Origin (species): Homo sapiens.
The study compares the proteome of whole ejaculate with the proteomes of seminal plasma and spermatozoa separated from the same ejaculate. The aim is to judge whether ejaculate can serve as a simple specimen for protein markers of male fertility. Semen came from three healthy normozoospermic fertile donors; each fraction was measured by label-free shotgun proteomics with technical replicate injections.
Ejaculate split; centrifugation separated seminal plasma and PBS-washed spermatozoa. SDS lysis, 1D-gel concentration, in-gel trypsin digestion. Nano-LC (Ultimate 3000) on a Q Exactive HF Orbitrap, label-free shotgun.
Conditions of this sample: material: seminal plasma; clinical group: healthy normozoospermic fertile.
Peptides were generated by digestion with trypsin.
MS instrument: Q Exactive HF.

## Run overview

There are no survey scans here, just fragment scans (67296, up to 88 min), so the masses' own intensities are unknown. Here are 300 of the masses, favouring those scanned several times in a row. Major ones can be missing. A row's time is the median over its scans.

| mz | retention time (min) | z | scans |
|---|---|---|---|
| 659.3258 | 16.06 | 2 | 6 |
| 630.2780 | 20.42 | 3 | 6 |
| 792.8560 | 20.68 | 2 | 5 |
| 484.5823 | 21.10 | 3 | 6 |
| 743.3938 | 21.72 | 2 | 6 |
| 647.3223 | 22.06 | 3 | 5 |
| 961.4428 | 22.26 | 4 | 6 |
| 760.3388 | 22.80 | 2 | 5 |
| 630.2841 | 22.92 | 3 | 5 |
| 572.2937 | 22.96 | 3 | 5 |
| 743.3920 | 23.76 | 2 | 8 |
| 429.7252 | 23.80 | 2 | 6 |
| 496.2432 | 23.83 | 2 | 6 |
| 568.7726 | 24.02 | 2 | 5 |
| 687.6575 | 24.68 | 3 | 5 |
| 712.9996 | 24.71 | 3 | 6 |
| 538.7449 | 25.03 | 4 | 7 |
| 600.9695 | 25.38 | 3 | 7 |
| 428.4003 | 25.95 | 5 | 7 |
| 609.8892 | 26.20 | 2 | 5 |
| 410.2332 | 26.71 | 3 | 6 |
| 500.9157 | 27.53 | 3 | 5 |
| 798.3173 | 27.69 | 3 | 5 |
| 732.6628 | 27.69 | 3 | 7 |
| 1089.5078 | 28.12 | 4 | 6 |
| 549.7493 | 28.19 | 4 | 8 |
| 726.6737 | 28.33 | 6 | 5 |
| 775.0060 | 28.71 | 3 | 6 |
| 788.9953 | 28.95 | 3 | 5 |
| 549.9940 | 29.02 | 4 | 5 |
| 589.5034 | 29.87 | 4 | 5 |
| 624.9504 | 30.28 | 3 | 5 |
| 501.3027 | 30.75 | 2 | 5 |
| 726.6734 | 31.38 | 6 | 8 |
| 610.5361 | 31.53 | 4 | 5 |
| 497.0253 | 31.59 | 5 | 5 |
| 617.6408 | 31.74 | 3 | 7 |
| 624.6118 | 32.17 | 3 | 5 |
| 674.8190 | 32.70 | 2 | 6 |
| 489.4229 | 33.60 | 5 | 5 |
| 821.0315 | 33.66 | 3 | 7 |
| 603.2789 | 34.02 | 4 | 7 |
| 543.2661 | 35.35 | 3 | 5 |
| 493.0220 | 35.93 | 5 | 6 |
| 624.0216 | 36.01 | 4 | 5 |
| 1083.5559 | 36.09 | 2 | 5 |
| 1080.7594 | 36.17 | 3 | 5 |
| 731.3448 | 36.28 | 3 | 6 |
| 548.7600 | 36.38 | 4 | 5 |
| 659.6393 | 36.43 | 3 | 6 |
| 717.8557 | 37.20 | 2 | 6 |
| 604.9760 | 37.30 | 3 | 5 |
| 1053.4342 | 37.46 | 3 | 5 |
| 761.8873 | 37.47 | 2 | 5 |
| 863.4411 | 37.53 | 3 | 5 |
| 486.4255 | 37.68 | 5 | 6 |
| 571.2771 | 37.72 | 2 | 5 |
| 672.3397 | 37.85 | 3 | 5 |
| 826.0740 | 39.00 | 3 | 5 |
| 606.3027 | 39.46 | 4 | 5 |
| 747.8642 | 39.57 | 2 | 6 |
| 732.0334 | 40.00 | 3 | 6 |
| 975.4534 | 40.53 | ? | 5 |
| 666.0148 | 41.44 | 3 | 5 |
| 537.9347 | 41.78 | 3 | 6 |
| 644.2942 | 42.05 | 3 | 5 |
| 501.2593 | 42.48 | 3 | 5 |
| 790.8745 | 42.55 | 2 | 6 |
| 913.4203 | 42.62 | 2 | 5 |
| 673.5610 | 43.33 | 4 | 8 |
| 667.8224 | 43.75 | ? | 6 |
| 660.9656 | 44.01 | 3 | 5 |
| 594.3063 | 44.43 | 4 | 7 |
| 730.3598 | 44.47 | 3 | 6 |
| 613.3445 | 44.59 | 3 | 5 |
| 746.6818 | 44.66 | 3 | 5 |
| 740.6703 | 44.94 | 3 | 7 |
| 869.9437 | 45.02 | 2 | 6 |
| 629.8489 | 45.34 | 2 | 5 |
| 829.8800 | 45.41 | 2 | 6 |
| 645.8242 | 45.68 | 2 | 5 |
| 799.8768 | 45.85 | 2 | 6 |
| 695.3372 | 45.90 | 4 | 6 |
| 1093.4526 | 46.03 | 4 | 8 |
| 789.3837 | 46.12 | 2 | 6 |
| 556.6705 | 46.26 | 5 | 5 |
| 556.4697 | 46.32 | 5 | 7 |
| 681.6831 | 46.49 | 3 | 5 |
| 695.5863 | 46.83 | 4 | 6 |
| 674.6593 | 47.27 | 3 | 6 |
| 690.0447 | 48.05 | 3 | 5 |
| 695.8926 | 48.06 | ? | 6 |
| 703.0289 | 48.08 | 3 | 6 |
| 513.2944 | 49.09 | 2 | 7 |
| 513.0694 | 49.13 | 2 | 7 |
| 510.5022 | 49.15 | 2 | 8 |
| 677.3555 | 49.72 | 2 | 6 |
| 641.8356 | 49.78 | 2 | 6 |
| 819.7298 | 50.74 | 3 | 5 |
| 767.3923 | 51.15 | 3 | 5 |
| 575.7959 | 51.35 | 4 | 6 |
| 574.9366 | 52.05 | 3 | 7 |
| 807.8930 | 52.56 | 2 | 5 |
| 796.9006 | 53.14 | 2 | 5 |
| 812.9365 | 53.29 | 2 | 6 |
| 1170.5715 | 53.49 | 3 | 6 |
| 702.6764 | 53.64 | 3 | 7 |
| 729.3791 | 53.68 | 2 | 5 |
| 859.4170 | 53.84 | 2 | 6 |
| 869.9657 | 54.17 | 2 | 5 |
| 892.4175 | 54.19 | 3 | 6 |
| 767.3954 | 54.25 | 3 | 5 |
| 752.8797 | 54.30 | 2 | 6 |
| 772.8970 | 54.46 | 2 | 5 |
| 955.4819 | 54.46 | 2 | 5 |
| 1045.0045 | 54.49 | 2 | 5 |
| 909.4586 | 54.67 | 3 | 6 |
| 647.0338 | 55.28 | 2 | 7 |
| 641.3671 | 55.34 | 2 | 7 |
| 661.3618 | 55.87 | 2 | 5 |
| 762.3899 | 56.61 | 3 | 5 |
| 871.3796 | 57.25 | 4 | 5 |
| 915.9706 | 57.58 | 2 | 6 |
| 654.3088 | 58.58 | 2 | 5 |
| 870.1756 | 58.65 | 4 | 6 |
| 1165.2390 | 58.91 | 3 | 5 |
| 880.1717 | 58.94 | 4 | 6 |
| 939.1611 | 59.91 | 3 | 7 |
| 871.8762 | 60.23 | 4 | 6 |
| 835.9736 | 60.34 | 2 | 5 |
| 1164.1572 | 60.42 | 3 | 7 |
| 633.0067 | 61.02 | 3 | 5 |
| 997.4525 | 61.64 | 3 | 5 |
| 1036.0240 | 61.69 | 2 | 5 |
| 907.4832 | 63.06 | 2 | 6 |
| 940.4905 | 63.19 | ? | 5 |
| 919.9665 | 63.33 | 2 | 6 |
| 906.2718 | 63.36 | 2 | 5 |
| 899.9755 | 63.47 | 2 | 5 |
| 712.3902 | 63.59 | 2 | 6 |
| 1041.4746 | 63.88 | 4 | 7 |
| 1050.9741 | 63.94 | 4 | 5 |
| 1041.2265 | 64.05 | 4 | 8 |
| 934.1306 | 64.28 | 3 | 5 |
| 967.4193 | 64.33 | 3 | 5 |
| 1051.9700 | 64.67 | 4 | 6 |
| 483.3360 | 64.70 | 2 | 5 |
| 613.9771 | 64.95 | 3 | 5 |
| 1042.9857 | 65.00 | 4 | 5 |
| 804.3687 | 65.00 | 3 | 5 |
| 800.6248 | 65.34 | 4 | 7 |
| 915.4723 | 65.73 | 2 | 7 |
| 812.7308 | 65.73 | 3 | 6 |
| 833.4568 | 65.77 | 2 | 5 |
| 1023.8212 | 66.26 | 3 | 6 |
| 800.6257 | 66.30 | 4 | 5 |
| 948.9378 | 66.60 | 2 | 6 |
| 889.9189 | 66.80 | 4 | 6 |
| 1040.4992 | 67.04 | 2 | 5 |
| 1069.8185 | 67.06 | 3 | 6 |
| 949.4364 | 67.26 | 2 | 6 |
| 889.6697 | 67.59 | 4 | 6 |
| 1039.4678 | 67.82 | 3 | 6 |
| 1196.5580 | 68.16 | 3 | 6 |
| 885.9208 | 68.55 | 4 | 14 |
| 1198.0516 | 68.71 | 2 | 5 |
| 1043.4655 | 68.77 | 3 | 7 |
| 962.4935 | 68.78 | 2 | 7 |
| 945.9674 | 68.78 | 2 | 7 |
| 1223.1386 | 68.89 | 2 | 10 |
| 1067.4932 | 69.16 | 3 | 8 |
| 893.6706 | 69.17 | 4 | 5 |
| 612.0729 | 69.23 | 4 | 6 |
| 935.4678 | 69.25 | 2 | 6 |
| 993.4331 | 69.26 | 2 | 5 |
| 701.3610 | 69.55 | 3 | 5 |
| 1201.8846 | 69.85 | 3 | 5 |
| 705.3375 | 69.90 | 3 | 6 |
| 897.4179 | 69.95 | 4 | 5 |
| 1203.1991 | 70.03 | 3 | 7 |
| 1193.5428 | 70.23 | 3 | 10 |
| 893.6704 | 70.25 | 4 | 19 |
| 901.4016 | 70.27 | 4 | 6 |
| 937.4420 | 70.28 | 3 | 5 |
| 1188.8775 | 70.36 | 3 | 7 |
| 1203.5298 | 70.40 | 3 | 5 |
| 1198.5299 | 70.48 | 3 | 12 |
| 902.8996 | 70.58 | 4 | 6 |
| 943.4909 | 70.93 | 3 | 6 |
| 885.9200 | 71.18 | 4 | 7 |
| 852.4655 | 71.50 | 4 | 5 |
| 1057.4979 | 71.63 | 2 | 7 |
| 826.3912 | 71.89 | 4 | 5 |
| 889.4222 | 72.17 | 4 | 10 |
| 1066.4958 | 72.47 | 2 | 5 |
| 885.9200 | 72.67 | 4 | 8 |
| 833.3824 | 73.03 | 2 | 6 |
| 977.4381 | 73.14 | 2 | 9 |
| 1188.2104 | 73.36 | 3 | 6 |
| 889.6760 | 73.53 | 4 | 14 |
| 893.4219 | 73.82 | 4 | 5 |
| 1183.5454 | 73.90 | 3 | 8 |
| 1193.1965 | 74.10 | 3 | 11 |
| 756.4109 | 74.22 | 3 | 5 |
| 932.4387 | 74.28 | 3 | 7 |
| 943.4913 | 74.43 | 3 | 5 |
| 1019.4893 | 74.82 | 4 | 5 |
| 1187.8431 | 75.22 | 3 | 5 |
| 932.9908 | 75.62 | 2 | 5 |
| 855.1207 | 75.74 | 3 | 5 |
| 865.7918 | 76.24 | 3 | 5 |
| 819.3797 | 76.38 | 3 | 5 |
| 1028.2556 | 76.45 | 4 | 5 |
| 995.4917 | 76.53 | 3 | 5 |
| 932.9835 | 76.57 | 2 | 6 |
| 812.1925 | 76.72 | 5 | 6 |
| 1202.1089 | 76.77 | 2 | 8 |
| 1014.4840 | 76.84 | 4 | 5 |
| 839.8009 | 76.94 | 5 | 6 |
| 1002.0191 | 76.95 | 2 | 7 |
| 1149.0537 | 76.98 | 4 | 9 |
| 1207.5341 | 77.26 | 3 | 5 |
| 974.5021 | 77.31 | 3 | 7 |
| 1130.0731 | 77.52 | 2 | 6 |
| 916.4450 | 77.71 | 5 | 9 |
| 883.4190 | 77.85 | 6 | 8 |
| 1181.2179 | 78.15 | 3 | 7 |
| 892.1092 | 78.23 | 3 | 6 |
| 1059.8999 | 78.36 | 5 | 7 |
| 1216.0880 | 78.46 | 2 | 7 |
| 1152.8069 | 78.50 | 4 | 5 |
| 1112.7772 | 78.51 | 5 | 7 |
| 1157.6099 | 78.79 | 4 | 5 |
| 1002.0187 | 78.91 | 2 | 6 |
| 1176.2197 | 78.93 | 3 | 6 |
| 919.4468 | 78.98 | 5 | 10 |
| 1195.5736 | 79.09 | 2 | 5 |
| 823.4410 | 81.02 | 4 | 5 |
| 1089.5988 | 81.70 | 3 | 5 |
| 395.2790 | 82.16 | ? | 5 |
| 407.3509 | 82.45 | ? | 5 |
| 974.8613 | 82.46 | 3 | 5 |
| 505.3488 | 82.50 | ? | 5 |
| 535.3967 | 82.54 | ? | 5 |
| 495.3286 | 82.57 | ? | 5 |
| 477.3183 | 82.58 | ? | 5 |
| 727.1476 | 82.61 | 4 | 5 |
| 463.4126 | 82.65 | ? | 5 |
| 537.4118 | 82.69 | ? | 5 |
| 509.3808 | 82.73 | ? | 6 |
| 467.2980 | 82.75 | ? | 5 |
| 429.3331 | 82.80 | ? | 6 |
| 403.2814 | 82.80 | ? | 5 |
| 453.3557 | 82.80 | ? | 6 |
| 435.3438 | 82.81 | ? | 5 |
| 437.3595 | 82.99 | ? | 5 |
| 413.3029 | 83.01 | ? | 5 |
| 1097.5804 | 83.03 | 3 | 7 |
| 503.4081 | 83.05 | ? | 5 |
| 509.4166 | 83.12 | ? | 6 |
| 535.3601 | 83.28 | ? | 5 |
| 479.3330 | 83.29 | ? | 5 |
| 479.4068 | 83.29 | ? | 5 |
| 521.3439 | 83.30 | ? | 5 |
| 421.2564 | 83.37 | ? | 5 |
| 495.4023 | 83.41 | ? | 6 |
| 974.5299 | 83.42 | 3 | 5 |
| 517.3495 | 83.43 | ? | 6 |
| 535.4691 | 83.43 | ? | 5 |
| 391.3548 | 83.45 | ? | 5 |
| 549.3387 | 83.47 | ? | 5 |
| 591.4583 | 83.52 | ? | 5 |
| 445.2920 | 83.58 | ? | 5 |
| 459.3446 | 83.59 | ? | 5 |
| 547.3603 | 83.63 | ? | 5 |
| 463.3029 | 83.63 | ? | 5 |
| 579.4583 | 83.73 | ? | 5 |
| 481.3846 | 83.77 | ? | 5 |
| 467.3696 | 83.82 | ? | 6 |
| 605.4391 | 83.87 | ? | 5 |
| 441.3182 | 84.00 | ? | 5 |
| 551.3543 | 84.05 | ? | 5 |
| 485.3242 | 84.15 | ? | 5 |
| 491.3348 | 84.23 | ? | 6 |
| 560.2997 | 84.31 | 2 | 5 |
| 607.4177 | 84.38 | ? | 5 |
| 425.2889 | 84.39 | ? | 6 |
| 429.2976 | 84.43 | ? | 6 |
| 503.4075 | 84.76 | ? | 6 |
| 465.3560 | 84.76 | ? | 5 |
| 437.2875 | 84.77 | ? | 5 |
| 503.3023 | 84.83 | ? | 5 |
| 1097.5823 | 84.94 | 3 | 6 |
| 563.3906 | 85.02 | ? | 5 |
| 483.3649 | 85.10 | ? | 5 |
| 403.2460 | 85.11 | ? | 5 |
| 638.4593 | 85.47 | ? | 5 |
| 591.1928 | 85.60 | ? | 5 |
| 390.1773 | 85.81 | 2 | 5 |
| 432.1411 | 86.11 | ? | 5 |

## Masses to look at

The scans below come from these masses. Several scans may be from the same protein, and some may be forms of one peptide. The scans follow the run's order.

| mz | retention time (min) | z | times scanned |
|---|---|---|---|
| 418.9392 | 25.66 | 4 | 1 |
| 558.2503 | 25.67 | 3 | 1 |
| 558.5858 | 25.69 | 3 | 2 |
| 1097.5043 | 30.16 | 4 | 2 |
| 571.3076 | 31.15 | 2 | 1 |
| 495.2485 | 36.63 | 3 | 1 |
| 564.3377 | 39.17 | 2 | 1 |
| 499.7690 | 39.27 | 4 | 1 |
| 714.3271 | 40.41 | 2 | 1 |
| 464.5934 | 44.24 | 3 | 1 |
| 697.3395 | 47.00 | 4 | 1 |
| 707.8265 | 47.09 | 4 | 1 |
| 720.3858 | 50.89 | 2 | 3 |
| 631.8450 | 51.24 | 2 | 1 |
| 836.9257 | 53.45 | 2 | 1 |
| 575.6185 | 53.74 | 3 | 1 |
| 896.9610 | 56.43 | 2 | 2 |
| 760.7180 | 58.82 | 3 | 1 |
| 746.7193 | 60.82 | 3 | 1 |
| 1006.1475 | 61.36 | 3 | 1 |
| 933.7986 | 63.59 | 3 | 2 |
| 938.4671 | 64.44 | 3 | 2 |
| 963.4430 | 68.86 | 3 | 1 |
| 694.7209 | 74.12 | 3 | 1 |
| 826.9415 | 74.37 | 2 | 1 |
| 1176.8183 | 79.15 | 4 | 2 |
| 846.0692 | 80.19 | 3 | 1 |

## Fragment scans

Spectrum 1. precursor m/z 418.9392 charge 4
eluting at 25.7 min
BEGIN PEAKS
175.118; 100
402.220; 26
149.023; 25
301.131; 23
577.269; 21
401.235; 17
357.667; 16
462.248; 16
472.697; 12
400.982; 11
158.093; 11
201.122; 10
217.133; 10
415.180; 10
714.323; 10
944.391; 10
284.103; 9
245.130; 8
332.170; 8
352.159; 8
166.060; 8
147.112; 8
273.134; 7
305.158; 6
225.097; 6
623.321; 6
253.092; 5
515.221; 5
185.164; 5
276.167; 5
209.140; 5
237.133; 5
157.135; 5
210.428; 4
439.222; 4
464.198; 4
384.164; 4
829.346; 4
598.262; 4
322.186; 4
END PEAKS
Proposed peptides:
1) LSVAPEMDIMDYC(cam)K at M+1	speculative
Peak assignments: 147.112 -> y1; 829.346 -> y6; 415.180 -> y6²⁺; 944.391 -> y7; 472.697 -> y7²⁺; 201.122 -> b2

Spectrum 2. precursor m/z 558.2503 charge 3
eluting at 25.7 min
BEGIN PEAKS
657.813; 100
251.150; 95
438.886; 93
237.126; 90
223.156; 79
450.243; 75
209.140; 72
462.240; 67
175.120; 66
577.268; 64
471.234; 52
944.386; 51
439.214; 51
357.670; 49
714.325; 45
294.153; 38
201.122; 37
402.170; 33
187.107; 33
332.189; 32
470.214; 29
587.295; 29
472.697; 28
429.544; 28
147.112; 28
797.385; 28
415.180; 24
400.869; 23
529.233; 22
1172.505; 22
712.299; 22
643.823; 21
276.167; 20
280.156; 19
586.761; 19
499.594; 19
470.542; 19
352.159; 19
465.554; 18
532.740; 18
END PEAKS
Proposed peptides:
1) LSVAPEMDIMDYC(cam)K at M+1	tentative
Peak assignments: 147.112 -> y1; 470.214 -> y3; 415.180 -> y6²⁺; 944.386 -> y7; 472.697 -> y7²⁺; 201.122 -> b2

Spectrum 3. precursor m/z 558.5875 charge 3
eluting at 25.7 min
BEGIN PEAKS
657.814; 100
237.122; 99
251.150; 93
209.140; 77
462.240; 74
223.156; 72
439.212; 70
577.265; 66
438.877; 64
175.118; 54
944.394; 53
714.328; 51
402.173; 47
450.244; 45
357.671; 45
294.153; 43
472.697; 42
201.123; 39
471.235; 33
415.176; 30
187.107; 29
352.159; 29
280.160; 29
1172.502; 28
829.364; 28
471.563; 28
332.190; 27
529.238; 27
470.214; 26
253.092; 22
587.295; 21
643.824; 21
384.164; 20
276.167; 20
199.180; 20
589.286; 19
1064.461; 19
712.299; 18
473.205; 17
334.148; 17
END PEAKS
Proposed peptides:
1) LSVAPEMDIMDYC(cam)K at M+2	tentative
Peak assignments: 470.214 -> y3; 829.364 -> y6; 415.176 -> y6²⁺; 944.394 -> y7; 472.697 -> y7²⁺; 201.123 -> b2

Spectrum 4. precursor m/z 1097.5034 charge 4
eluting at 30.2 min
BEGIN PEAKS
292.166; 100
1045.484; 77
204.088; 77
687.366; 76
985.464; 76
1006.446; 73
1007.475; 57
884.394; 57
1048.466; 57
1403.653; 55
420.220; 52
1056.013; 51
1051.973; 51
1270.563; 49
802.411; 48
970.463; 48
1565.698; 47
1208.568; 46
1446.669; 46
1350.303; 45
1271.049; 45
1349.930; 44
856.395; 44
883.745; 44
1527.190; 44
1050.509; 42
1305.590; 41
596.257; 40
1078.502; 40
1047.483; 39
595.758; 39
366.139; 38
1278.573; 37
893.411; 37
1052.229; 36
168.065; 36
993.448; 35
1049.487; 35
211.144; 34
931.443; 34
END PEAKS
Proposed peptides: no reliable match

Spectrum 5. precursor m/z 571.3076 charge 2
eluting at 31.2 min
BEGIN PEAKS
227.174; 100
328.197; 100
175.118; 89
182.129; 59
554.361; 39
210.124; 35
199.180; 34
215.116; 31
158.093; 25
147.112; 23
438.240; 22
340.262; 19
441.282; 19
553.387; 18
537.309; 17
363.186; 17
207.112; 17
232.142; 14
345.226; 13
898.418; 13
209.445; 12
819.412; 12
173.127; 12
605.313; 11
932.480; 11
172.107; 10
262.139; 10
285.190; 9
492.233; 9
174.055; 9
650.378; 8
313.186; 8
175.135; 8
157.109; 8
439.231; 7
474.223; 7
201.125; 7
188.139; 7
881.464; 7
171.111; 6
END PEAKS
Proposed peptides: unidentified

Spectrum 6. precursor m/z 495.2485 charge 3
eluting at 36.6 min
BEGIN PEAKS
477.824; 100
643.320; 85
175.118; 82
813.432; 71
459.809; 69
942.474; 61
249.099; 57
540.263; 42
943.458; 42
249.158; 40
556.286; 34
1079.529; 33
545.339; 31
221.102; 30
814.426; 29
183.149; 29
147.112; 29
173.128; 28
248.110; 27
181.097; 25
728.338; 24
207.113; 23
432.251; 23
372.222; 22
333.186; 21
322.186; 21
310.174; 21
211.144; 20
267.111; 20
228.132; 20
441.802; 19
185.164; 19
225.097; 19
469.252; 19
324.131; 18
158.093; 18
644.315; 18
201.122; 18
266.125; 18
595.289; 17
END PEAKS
Proposed peptides:
1) IYQHEGISSFFR	firm
Peak assignments: 175.118 -> y1; 322.186 -> y2; 469.252 -> y3; 556.286 -> y4; 643.320 -> y5; 813.432 -> y7; 942.474 -> y8; 1079.529 -> y9; 540.263 -> y9²⁺; 728.338 -> b6; 158.093 -> y1-NH3; 595.289 -> y10-H2O²⁺; 249.158 -> a2; 173.128 -> int(IS-CO); 201.122 -> int(IS); 249.099 -> int(HE-H2O); 266.125 -> int(QH); 267.111 -> int(HE); 324.131 -> int(HEG)

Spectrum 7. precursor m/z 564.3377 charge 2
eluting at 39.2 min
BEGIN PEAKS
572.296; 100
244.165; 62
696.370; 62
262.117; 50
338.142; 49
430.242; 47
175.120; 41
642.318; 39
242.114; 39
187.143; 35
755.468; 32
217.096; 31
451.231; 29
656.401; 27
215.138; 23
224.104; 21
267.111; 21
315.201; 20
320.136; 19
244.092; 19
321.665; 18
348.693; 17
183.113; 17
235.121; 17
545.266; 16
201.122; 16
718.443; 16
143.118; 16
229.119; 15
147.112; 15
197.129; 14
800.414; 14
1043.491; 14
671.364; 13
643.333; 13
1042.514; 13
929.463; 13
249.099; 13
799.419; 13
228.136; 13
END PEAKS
Proposed peptides:
1) GTTLVVELAPK	firm
Peak assignments: 147.112 -> y1; 244.165 -> y2; 315.201 -> y3; 656.401 -> y6; 755.468 -> y7; 242.114 -> b3-H2O

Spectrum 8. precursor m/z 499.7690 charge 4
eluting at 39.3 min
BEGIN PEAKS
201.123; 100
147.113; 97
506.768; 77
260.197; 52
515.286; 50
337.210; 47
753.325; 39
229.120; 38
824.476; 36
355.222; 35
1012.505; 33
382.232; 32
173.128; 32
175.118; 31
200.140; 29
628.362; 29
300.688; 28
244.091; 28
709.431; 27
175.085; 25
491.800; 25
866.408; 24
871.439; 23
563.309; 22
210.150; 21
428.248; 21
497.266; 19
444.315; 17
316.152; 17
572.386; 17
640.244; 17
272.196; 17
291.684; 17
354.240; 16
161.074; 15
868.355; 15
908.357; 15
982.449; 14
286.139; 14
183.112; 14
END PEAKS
Proposed peptides:
1) AKLDSLQDIGMDHQALLK	firm
Peak assignments: 147.113 -> y1; 260.197 -> y2; 444.315 -> y4; 572.386 -> y5; 709.431 -> y6; 355.222 -> y6²⁺; 824.476 -> y7; 1012.505 -> y9; 506.768 -> y9²⁺; 563.309 -> y10²⁺; 200.140 -> b2; 428.248 -> b4; 515.286 -> b5; 628.362 -> b6; 871.439 -> b8; 183.112 -> b2-NH3; 497.266 -> b5-H2O; 173.128 -> int(SL-CO); 201.123 -> int(SL); 229.120 -> int(LD); 244.091 -> int(QD); 286.139 -> int(DIG); 316.152 -> int(LDS)

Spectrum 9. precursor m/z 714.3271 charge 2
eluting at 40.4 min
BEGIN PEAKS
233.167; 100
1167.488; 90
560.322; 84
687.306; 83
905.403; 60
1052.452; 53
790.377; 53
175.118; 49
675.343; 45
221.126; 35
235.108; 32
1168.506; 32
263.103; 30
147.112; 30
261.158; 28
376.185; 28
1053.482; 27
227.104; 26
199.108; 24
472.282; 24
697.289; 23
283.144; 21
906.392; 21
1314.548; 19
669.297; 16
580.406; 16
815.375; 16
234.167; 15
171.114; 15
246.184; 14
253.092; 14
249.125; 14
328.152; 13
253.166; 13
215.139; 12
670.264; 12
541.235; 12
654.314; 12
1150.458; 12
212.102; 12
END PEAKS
Proposed peptides:
1) IFDFDDDGTLNR	firm
Peak assignments: 175.118 -> y1; 560.322 -> y5; 675.343 -> y6; 790.377 -> y7; 905.403 -> y8; 1052.452 -> y9; 1167.488 -> y10; 1314.548 -> y11; 261.158 -> b2; 376.185 -> b3; 1150.458 -> y10-NH3; 233.167 -> a2; 215.139 -> int(TL); 235.108 -> int(FD-CO); 263.103 -> int(FD); 234.167 -> a2 M+1

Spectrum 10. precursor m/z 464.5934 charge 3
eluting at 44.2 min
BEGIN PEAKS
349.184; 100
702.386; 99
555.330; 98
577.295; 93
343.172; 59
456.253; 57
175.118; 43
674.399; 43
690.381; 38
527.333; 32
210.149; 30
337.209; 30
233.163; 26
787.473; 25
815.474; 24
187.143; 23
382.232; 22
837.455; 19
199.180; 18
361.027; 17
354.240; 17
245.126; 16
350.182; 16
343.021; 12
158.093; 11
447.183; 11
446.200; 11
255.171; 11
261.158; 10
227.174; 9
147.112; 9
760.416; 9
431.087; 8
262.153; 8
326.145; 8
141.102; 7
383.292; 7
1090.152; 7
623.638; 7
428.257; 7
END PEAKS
Proposed peptides:
1) RADLVFIIDSSR	firm
Peak assignments: 175.118 -> y1; 262.153 -> y2; 349.184 -> y3; 577.295 -> y5; 690.381 -> y6; 837.455 -> y7; 343.172 -> b3; 456.253 -> b4; 555.330 -> b5; 702.386 -> b6; 815.474 -> b7; 158.093 -> y1-NH3; 245.126 -> y2-NH3; 446.200 -> y4-H2O; 447.183 -> y4-NH3; 326.145 -> b3-NH3; 527.333 -> a5; 674.399 -> a6; 199.180 -> int(II-CO); 227.174 -> int(II); 261.158 -> int(FI)

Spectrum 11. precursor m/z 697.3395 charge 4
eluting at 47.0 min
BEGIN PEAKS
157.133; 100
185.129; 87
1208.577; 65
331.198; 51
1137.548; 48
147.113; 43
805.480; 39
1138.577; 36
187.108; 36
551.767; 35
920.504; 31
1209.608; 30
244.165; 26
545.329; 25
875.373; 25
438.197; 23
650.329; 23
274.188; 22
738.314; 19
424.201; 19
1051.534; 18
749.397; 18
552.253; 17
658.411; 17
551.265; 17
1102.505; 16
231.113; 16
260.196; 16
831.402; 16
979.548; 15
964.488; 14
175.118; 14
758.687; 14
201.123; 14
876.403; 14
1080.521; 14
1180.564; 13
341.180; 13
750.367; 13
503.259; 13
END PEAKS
Proposed peptides:
1) QFDHLNHLNPDKFESTDLDM(ox)LIK	good
Peak assignments: 147.113 -> y1; 260.196 -> y2; 964.488 -> y8; 1051.534 -> y9; 1180.564 -> y10; 503.259 -> b8²⁺; 738.314 -> b6-NH3; 875.373 -> b7-NH3; 438.197 -> b7-NH3²⁺; 1102.505 -> b9-NH3; 551.265 -> b9-H2O²⁺; 551.767 -> b9-NH3²⁺; 341.180 -> int(PDK)

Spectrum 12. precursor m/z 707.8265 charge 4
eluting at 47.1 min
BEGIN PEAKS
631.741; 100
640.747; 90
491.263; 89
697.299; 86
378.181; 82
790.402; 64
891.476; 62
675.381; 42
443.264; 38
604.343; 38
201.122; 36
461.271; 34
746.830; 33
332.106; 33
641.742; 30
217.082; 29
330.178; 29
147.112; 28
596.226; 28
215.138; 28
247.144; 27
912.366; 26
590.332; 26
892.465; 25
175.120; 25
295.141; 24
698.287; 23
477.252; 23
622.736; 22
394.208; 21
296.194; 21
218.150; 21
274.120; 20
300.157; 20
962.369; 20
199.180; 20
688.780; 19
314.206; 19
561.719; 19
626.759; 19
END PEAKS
Proposed peptides:
1) ENNHC(cam)HVAC(cam)SALVTDDLTDAIIC(cam)AK at M+1	firm
Peak assignments: 147.112 -> y1; 218.150 -> y2; 378.181 -> y3; 491.263 -> y4; 604.343 -> y5; 675.381 -> y6; 790.402 -> y7; 891.476 -> y8; 561.719 -> b9²⁺; 640.747 -> b11²⁺; 697.299 -> b12²⁺; 746.830 -> b13²⁺; 912.366 -> b16²⁺; 201.122 -> y2-NH3; 596.226 -> b10-H2O²⁺; 631.741 -> b11-H2O²⁺; 688.780 -> b12-NH3²⁺; 215.138 -> int(LT); 217.082 -> int(TD); 274.120 -> int(IC(cam)); 296.194 -> int(LVT-H2O); 300.157 -> int(DAI); 314.206 -> int(LVT); 332.106 -> int(TDD)

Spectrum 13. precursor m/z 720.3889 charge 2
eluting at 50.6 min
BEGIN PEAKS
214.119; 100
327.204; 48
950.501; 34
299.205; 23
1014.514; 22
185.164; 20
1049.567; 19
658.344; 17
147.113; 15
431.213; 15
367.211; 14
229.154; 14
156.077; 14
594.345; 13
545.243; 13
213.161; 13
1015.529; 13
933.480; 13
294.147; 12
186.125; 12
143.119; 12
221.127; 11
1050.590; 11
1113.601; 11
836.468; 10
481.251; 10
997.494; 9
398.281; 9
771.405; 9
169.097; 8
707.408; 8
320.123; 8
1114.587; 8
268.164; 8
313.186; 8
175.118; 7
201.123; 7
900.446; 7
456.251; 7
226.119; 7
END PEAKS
Proposed peptides: no confident match

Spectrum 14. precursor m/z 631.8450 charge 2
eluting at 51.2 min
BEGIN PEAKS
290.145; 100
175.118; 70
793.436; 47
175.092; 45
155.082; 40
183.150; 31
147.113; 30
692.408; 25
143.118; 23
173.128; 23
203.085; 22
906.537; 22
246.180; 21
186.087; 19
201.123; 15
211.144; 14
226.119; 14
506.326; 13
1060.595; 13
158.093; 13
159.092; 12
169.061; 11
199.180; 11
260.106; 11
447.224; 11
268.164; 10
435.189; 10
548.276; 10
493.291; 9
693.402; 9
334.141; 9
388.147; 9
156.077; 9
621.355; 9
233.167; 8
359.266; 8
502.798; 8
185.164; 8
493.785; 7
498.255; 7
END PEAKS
Proposed peptides:
1) MAGPLTADFIVK	firm
Peak assignments: 147.113 -> y1; 246.180 -> y2; 359.266 -> y3; 506.326 -> y4; 621.355 -> y5; 692.408 -> y6; 793.436 -> y7; 906.537 -> y8; 1060.595 -> y10; 203.085 -> b2; 260.106 -> b3; 493.291 -> y9-H2O²⁺; 493.785 -> y9-NH3²⁺; 175.092 -> a2; 226.119 -> int(AGP); 268.164 -> int(GPL); 334.141 -> int(ADF); 435.189 -> int(TADF); 447.224 -> int(ADFI); 498.255 -> int(PLTAD)

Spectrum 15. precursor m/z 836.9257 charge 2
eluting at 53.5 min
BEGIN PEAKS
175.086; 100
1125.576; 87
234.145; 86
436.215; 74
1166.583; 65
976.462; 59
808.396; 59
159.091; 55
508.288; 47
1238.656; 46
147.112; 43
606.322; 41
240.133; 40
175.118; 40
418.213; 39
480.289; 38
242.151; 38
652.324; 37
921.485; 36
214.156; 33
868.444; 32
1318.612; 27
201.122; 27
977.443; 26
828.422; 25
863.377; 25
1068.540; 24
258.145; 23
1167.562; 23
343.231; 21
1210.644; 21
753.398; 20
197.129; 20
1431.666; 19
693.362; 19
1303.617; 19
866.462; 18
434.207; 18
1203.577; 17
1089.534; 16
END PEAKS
Proposed peptides:
1) QLIDNILEESDIDR	firm
Peak assignments: 175.118 -> y1; 863.377 -> y7; 976.462 -> y8; 1089.534 -> y9; 1203.577 -> y10; 1318.612 -> y11; 242.151 -> b2; 1068.540 -> b9; 214.156 -> a2; 828.422 -> precursor-NH3²⁺

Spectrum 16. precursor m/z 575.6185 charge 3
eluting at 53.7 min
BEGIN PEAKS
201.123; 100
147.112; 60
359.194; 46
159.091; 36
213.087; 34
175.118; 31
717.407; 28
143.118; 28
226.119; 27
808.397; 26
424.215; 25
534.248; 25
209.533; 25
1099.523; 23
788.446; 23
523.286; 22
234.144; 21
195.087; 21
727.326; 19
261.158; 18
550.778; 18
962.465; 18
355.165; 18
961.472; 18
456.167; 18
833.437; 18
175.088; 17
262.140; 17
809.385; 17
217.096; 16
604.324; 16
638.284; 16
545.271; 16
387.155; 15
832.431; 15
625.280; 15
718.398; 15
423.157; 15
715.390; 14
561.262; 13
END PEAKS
Proposed peptides:
1) PPDYWTIHGLWPDK	fair
Peak assignments: 147.112 -> y1; 262.140 -> y2; 359.194 -> y3; 545.271 -> y4; 715.390 -> y6; 534.248 -> b9²⁺; 159.091 -> W immonium

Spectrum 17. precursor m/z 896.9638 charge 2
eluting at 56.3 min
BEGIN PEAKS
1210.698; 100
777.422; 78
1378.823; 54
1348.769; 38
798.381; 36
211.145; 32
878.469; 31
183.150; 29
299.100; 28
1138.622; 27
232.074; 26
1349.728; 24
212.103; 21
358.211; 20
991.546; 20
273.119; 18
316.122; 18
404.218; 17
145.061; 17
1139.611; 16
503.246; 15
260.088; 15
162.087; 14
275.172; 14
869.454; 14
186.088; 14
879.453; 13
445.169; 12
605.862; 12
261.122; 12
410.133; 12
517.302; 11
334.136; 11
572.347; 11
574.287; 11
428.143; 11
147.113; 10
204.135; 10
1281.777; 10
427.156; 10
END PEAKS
Proposed peptides:
1) GDSGQPLFLTPYIEAGK	firm
Peak assignments: 147.113 -> y1; 204.135 -> y2; 275.172 -> y3; 404.218 -> y4; 517.302 -> y5; 777.422 -> y7; 878.469 -> y8; 991.546 -> y9; 1138.622 -> y10; 1348.769 -> y12; 260.088 -> b3; 445.169 -> b5; 299.100 -> b4-H2O; 427.156 -> b5-H2O; 428.143 -> b5-NH3; 145.061 -> a2; 273.119 -> int(SGQ); 572.347 -> int(PLFLT); 574.287 -> int(PYIEA)

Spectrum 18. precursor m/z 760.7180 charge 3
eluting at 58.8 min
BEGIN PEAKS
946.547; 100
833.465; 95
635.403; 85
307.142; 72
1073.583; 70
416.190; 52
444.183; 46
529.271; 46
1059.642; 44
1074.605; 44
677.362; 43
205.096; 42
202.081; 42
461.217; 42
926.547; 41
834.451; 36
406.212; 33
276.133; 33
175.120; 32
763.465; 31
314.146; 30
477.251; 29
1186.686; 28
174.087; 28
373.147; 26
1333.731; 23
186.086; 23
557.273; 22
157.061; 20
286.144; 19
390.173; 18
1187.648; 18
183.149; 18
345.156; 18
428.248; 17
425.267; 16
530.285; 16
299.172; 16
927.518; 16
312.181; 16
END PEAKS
Proposed peptides:
1) NSGSADSTVQFIFYQPIIHR	good
Peak assignments: 175.120 -> y1; 312.181 -> y2; 425.267 -> y3; 635.403 -> y5; 763.465 -> y6; 1073.583 -> y8; 1186.686 -> y9; 1333.731 -> y10; 202.081 -> b2; 174.087 -> a2
Likely interfering peptide: FGANAILGVSLAVC(cam)K (2+), giving 406.212 -> y3; 461.217 -> b5; 477.251 -> y4; 833.465 -> y8; 946.547 -> y9

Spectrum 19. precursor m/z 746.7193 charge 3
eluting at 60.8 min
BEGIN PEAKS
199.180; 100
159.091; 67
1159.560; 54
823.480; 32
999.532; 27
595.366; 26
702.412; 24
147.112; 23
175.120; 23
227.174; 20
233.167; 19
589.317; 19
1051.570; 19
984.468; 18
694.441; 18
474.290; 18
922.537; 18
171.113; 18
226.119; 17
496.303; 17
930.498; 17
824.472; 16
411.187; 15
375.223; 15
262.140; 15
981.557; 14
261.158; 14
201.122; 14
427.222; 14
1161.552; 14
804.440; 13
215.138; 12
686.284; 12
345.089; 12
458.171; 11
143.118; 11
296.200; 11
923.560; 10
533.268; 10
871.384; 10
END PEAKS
Proposed peptides:
1) TPLDVGTESTWEVEVVAHIR	good
Peak assignments: 175.120 -> y1; 496.303 -> y4; 595.366 -> y5; 694.441 -> y6; 823.480 -> y7; 922.537 -> y8; 1051.570 -> y9; 427.222 -> b4; 171.113 -> a2; 159.091 -> W immonium

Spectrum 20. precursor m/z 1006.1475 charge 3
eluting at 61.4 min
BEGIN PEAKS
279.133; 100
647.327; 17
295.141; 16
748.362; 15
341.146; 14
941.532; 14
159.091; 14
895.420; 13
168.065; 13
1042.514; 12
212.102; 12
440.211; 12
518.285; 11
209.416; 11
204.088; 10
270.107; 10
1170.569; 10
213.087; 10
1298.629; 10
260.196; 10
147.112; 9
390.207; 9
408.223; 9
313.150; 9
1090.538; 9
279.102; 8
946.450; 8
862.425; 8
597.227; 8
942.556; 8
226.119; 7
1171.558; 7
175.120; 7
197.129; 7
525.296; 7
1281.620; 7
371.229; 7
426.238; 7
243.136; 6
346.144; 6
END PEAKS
Proposed peptides:
1) KEFLEPDSWETLDQQQFFTEEELK	good
Peak assignments: 147.112 -> y1; 260.196 -> y2; 518.285 -> y4; 748.362 -> y6; 1042.514 -> y8; 1170.569 -> y9; 1298.629 -> y10; 647.327 -> b5; 946.450 -> b8; 371.229 -> y3-H2O; 1281.620 -> y10-NH3; 159.091 -> W immonium

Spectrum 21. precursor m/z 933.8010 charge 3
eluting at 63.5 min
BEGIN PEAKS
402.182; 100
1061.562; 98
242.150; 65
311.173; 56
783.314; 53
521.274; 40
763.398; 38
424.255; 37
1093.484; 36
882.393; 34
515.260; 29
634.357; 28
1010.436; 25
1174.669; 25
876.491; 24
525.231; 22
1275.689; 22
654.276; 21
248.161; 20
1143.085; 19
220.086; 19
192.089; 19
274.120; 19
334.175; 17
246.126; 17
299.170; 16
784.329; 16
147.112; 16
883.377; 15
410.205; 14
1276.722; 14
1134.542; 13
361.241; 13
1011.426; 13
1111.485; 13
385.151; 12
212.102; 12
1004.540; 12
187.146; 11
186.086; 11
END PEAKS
Proposed peptides:
1) IQC(cam)LPPSQDEEVQTIGQIELC(cam)LTK	firm
Peak assignments: 147.112 -> y1; 248.161 -> y2; 361.241 -> y3; 521.274 -> y4; 634.357 -> y5; 763.398 -> y6; 876.491 -> y7; 1004.540 -> y8; 1061.562 -> y9; 1174.669 -> y10; 1275.689 -> y11; 1143.085 -> y20²⁺; 242.150 -> b2; 402.182 -> b3; 515.260 -> b4; 1134.542 -> y20-NH3²⁺; 385.151 -> b3-NH3; 186.086 -> int(GQ); 246.126 -> int(C(cam)L-CO); 274.120 -> int(C(cam)L); 299.170 -> int(IGQ); 410.205 -> int(PPSQ); 525.231 -> int(PPSQD)

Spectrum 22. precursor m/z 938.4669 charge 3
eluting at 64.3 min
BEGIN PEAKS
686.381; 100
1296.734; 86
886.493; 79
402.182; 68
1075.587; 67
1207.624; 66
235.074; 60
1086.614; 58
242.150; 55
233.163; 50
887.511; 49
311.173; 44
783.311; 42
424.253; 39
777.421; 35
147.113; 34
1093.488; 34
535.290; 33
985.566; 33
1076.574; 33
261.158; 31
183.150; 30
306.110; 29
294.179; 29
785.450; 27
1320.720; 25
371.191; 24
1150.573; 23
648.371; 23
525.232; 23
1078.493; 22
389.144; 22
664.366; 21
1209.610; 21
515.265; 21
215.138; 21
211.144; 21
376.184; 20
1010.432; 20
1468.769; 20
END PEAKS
Proposed peptides:
1) IQC(cam)LPPSQDEEVQTIGQIELC(pam)LTK	speculative
Peak assignments: 147.113 -> y1; 535.290 -> y4; 648.371 -> y5; 777.421 -> y6; 1075.587 -> y9; 242.150 -> b2; 402.182 -> b3; 515.265 -> b4; 371.191 -> int(QIE); 525.232 -> int(PPSQD)

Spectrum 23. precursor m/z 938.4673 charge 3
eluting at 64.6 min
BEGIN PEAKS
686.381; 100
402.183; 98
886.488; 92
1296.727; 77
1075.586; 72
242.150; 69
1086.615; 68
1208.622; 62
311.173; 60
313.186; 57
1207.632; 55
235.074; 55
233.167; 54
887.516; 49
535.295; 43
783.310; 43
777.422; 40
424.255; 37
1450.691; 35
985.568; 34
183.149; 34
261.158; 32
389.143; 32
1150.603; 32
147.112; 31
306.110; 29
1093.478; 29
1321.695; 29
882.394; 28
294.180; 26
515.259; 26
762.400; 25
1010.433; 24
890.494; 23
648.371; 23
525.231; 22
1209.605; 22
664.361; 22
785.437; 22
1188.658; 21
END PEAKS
Proposed peptides:
1) IQC(cam)LPPSQDEEVQTIGQIELC(pam)LTK	tentative
Peak assignments: 147.112 -> y1; 535.295 -> y4; 648.371 -> y5; 777.422 -> y6; 890.494 -> y7; 1075.586 -> y9; 1188.658 -> y10; 242.150 -> b2; 402.183 -> b3; 515.259 -> b4; 525.231 -> int(PPSQD)

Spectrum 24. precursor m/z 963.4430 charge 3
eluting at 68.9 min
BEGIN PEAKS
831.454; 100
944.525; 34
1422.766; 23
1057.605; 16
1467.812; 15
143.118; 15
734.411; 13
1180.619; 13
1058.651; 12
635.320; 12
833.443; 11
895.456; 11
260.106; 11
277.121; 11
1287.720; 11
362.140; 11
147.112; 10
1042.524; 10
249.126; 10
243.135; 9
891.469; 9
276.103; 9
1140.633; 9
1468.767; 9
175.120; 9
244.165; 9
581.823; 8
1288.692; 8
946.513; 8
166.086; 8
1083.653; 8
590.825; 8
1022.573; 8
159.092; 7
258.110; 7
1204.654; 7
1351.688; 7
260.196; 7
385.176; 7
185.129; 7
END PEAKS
Relative to scan 20, the neutral mass is about 128.11 Da lighter. Shared peaks include that scan's y1, y2 and y8.
Proposed peptides:
1) EFLEPDSWETLDQQQFFTEEELK	tentative
Peak assignments: 147.112 -> y1; 260.196 -> y2; 895.456 -> y7; 1042.524 -> y8; 277.121 -> b2; 249.126 -> a2; 159.092 -> W immonium

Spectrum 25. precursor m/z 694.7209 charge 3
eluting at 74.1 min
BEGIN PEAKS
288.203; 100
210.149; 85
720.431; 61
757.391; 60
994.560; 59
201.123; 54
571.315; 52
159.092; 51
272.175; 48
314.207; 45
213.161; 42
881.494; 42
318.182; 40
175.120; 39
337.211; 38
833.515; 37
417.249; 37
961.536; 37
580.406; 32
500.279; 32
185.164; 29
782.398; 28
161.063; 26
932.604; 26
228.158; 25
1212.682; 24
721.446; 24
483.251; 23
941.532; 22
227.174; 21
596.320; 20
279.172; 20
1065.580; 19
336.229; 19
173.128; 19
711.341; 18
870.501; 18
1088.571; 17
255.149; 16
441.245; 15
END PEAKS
Proposed peptides:
1) IRPAADTGVLFALWAPDLR	firm
Peak assignments: 175.120 -> y1; 288.203 -> y2; 500.279 -> y4; 571.315 -> y5; 757.391 -> y6; 941.532 -> y8; 1088.571 -> y9; 881.494 -> b9; 441.245 -> b9²⁺; 994.560 -> b10; 1212.682 -> b12; 483.251 -> y4-NH3; 417.249 -> int(GVLF); 159.092 -> W immonium

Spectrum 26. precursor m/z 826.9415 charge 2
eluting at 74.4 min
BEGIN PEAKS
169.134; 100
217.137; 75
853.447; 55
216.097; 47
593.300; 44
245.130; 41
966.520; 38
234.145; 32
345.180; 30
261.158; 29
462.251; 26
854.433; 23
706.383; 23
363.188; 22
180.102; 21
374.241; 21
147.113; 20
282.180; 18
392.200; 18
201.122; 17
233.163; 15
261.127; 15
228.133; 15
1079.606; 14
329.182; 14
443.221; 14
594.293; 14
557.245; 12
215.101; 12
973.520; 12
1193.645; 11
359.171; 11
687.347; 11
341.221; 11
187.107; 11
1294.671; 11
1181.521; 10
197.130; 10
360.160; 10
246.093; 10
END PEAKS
Proposed peptides:
1) LMNTNLIFIMVESK	firm
Peak assignments: 147.113 -> y1; 234.145 -> y2; 363.188 -> y3; 462.251 -> y4; 593.300 -> y5; 706.383 -> y6; 853.447 -> y7; 966.520 -> y8; 1079.606 -> y9; 1193.645 -> y10; 245.130 -> b2; 359.171 -> b3; 687.347 -> b6; 345.180 -> y3-H2O; 557.245 -> b5-NH3; 217.137 -> a2; 216.097 -> int(NT); 228.133 -> int(NL); 233.163 -> int(IF-CO); 261.158 -> int(IF); 329.182 -> int(TNL); 360.160 -> int(MVE); 374.241 -> int(LIF); 392.200 -> int(FIM); 443.221 -> int(NTNL)

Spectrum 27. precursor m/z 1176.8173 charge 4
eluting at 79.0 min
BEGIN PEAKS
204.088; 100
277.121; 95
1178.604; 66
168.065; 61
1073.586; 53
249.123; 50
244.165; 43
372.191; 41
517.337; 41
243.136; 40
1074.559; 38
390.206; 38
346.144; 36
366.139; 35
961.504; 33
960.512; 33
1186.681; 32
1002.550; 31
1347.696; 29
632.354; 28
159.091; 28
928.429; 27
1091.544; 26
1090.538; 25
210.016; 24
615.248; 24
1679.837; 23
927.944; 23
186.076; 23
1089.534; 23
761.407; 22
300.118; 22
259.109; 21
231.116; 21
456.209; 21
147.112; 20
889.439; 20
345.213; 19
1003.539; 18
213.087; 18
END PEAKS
Proposed peptides:
1) EFLEPDSWETLDQQQFFTEEELKEYENIIALQEN(deam)ELKK	tentative
Peak assignments: 147.112 -> y1; 517.337 -> y4; 632.354 -> y5; 761.407 -> y6; 1002.550 -> y8; 1073.586 -> y9; 1186.681 -> y10; 277.121 -> b2; 390.206 -> b3; 1347.696 -> y22-NH3²⁺; 259.109 -> b2-H2O; 372.191 -> b3-H2O; 249.123 -> a2; 300.118 -> int(PDS); 159.091 -> W immonium

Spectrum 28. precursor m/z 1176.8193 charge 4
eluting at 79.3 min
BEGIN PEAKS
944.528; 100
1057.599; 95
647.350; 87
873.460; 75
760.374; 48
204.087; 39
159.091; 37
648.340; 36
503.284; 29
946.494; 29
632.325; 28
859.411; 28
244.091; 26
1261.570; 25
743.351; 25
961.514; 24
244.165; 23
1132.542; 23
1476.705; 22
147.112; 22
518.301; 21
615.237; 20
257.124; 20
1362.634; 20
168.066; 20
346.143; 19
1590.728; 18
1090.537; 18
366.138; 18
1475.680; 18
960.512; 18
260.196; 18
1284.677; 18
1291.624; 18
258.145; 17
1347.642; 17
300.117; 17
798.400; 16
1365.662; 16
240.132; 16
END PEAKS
Proposed peptides:
1) KEFLEPDSWETLDQQQFFTEEELKEYENIIALQENELK at M+1	fair
2) KEFLEPDSWETLDQQQFFTEEELKEYEN(deam)IIALQENELK	speculative
Peak assignments for the leading candidate: 147.112 -> y1; 260.196 -> y2; 503.284 -> y4; 632.325 -> y5; 760.374 -> y6; 873.460 -> y7; 1057.599 -> y9; 1291.624 -> y21²⁺; 258.145 -> b2; 518.301 -> b4; 647.350 -> b5; 859.411 -> b7; 1132.542 -> b9; 1261.570 -> b10; 1362.634 -> b11; 1475.680 -> b12; 1590.728 -> b13; 743.351 -> y6-NH3; 240.132 -> b2-H2O; 244.091 -> int(DQ); 257.124 -> int(QQ); 300.117 -> int(PDS); 615.237 -> int(PDSWE); 159.091 -> W immonium

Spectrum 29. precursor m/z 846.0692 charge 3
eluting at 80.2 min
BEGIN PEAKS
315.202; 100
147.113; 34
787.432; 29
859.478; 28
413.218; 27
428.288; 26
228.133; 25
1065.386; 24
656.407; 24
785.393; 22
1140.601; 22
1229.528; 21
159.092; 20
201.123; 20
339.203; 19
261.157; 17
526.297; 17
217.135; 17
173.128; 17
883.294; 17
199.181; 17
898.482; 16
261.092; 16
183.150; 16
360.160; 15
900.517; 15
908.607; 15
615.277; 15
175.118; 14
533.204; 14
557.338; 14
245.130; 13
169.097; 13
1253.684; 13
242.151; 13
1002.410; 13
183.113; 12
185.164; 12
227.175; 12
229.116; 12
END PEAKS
Proposed peptides:
1) INPLQM(ox)EEEEFMEIMVEIPAK	tentative
2) INPLQMEEEEFM(ox)EIMVEIPAK	speculative
Peak assignments for the leading candidate: 147.113 -> y1; 315.202 -> y3; 428.288 -> y4; 557.338 -> y5; 656.407 -> y6; 787.432 -> y7; 900.517 -> y8; 228.133 -> b2; 1229.528 -> b10; 201.123 -> y2-NH3; 339.203 -> int(PLQ); 360.160 -> int(MVE); 615.277 -> int(PLQM(ox)E)
Likely interfering peptide: M(ox)PC(cam)AEDYLSVVLNQLC(cam)VLHEK (3+), giving 526.297 -> y4; 785.393 -> y6; 883.294 -> b7; 898.482 -> y7

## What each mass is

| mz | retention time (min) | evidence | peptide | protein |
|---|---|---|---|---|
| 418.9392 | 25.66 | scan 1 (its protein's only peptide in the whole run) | LSVAPEMDIMDYC(cam)K at M+1 (only a guess) | OTULIN, if the peptide is right (rests on one peptide) |
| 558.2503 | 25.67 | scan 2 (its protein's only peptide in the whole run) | LSVAPEMDIMDYC(cam)K at M+1 (only a guess) | OTULIN, if the peptide is right (rests on one peptide) |
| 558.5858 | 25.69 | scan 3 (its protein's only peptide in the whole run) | LSVAPEMDIMDYC(cam)K at M+2 (only a guess) | OTULIN, if the peptide is right (rests on one peptide) |
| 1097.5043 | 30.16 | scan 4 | not assigned | - |
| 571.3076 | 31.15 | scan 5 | not assigned | - |
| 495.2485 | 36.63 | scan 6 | IYQHEGISSFFR | SLC25A31 |
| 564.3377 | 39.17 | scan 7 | GTTLVVELAPK | ADAMTSL1 |
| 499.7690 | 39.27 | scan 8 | AKLDSLQDIGMDHQALLK | NUCB2 |
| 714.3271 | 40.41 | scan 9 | IFDFDDDGTLNR | CIB1 |
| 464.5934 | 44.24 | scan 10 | RADLVFIIDSSR | MATN2 |
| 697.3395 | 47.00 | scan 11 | QFDHLNHLNPDKFESTDLDM(ox)LIK | NUCB2 |
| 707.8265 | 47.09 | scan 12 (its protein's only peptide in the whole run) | ENNHC(cam)HVAC(cam)SALVTDDLTDAIIC(cam)AK at M+1 | LYZL2 (rests on one peptide) |
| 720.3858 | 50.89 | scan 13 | not assigned | - |
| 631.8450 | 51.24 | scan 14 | MAGPLTADFIVK | ADAMTSL1 |
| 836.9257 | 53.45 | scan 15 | QLIDNILEESDIDR | CIB1 |
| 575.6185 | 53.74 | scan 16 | PPDYWTIHGLWPDK (uncertain) | RNASET2, if the peptide is right |
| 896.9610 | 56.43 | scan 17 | GDSGQPLFLTPYIEAGK | CPVL |
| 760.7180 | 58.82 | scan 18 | NSGSADSTVQFIFYQPIIHR | ADAMTSL1 |
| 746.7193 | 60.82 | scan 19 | TPLDVGTESTWEVEVVAHIR | GAS6 |
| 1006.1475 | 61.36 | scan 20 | KEFLEPDSWETLDQQQFFTEEELK | NUCB2 |
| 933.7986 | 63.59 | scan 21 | IQC(cam)LPPSQDEEVQTIGQIELC(cam)LTK | RNASET2 |
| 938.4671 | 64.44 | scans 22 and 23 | IQC(cam)LPPSQDEEVQTIGQIELC(pam)LTK (only a guess) | RNASET2, if the peptide is right |
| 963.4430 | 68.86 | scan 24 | EFLEPDSWETLDQQQFFTEEELK (uncertain) | NUCB2, if the peptide is right |
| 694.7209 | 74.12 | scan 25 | IRPAADTGVLFALWAPDLR | GAS6 |
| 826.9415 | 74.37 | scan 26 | LMNTNLIFIMVESK | CACNA2D1 |
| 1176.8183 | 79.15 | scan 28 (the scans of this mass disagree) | KEFLEPDSWETLDQQQFFTEEELKEYENIIALQENELK at M+1 (uncertain) | NUCB2, if the peptide is right |
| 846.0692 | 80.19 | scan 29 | INPLQM(ox)EEEEFMEIMVEIPAK (site uncertain) | SPANXA1 (or a close relative) |

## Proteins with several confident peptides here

- Scans 7, 14 and 18: 3 peptides of ADAMTS-like protein 1 (ADAMTSL1, Q8N6G6). These scans cover residues 127-137, 267-278 and 281-300 of its 1762 residues.
- Scans 8, 11 and 20: 3 peptides of Nucleobindin-2 (NUCB2, P80303). These scans cover residues 120-160 and 325-348 of its 420 residues. Scans 24, 27 and 28 may belong here too.
- Scans 9 and 15: 2 peptides of Calcium and integrin-binding protein 1 (CIB1, Q99828). These scans cover residues 114-125 and 151-164 of its 191 residues.
- Scans 19 and 25: 2 peptides of Growth arrest-specific protein 6 (GAS6, Q14393). These scans cover residues 495-531 of its 678 residues.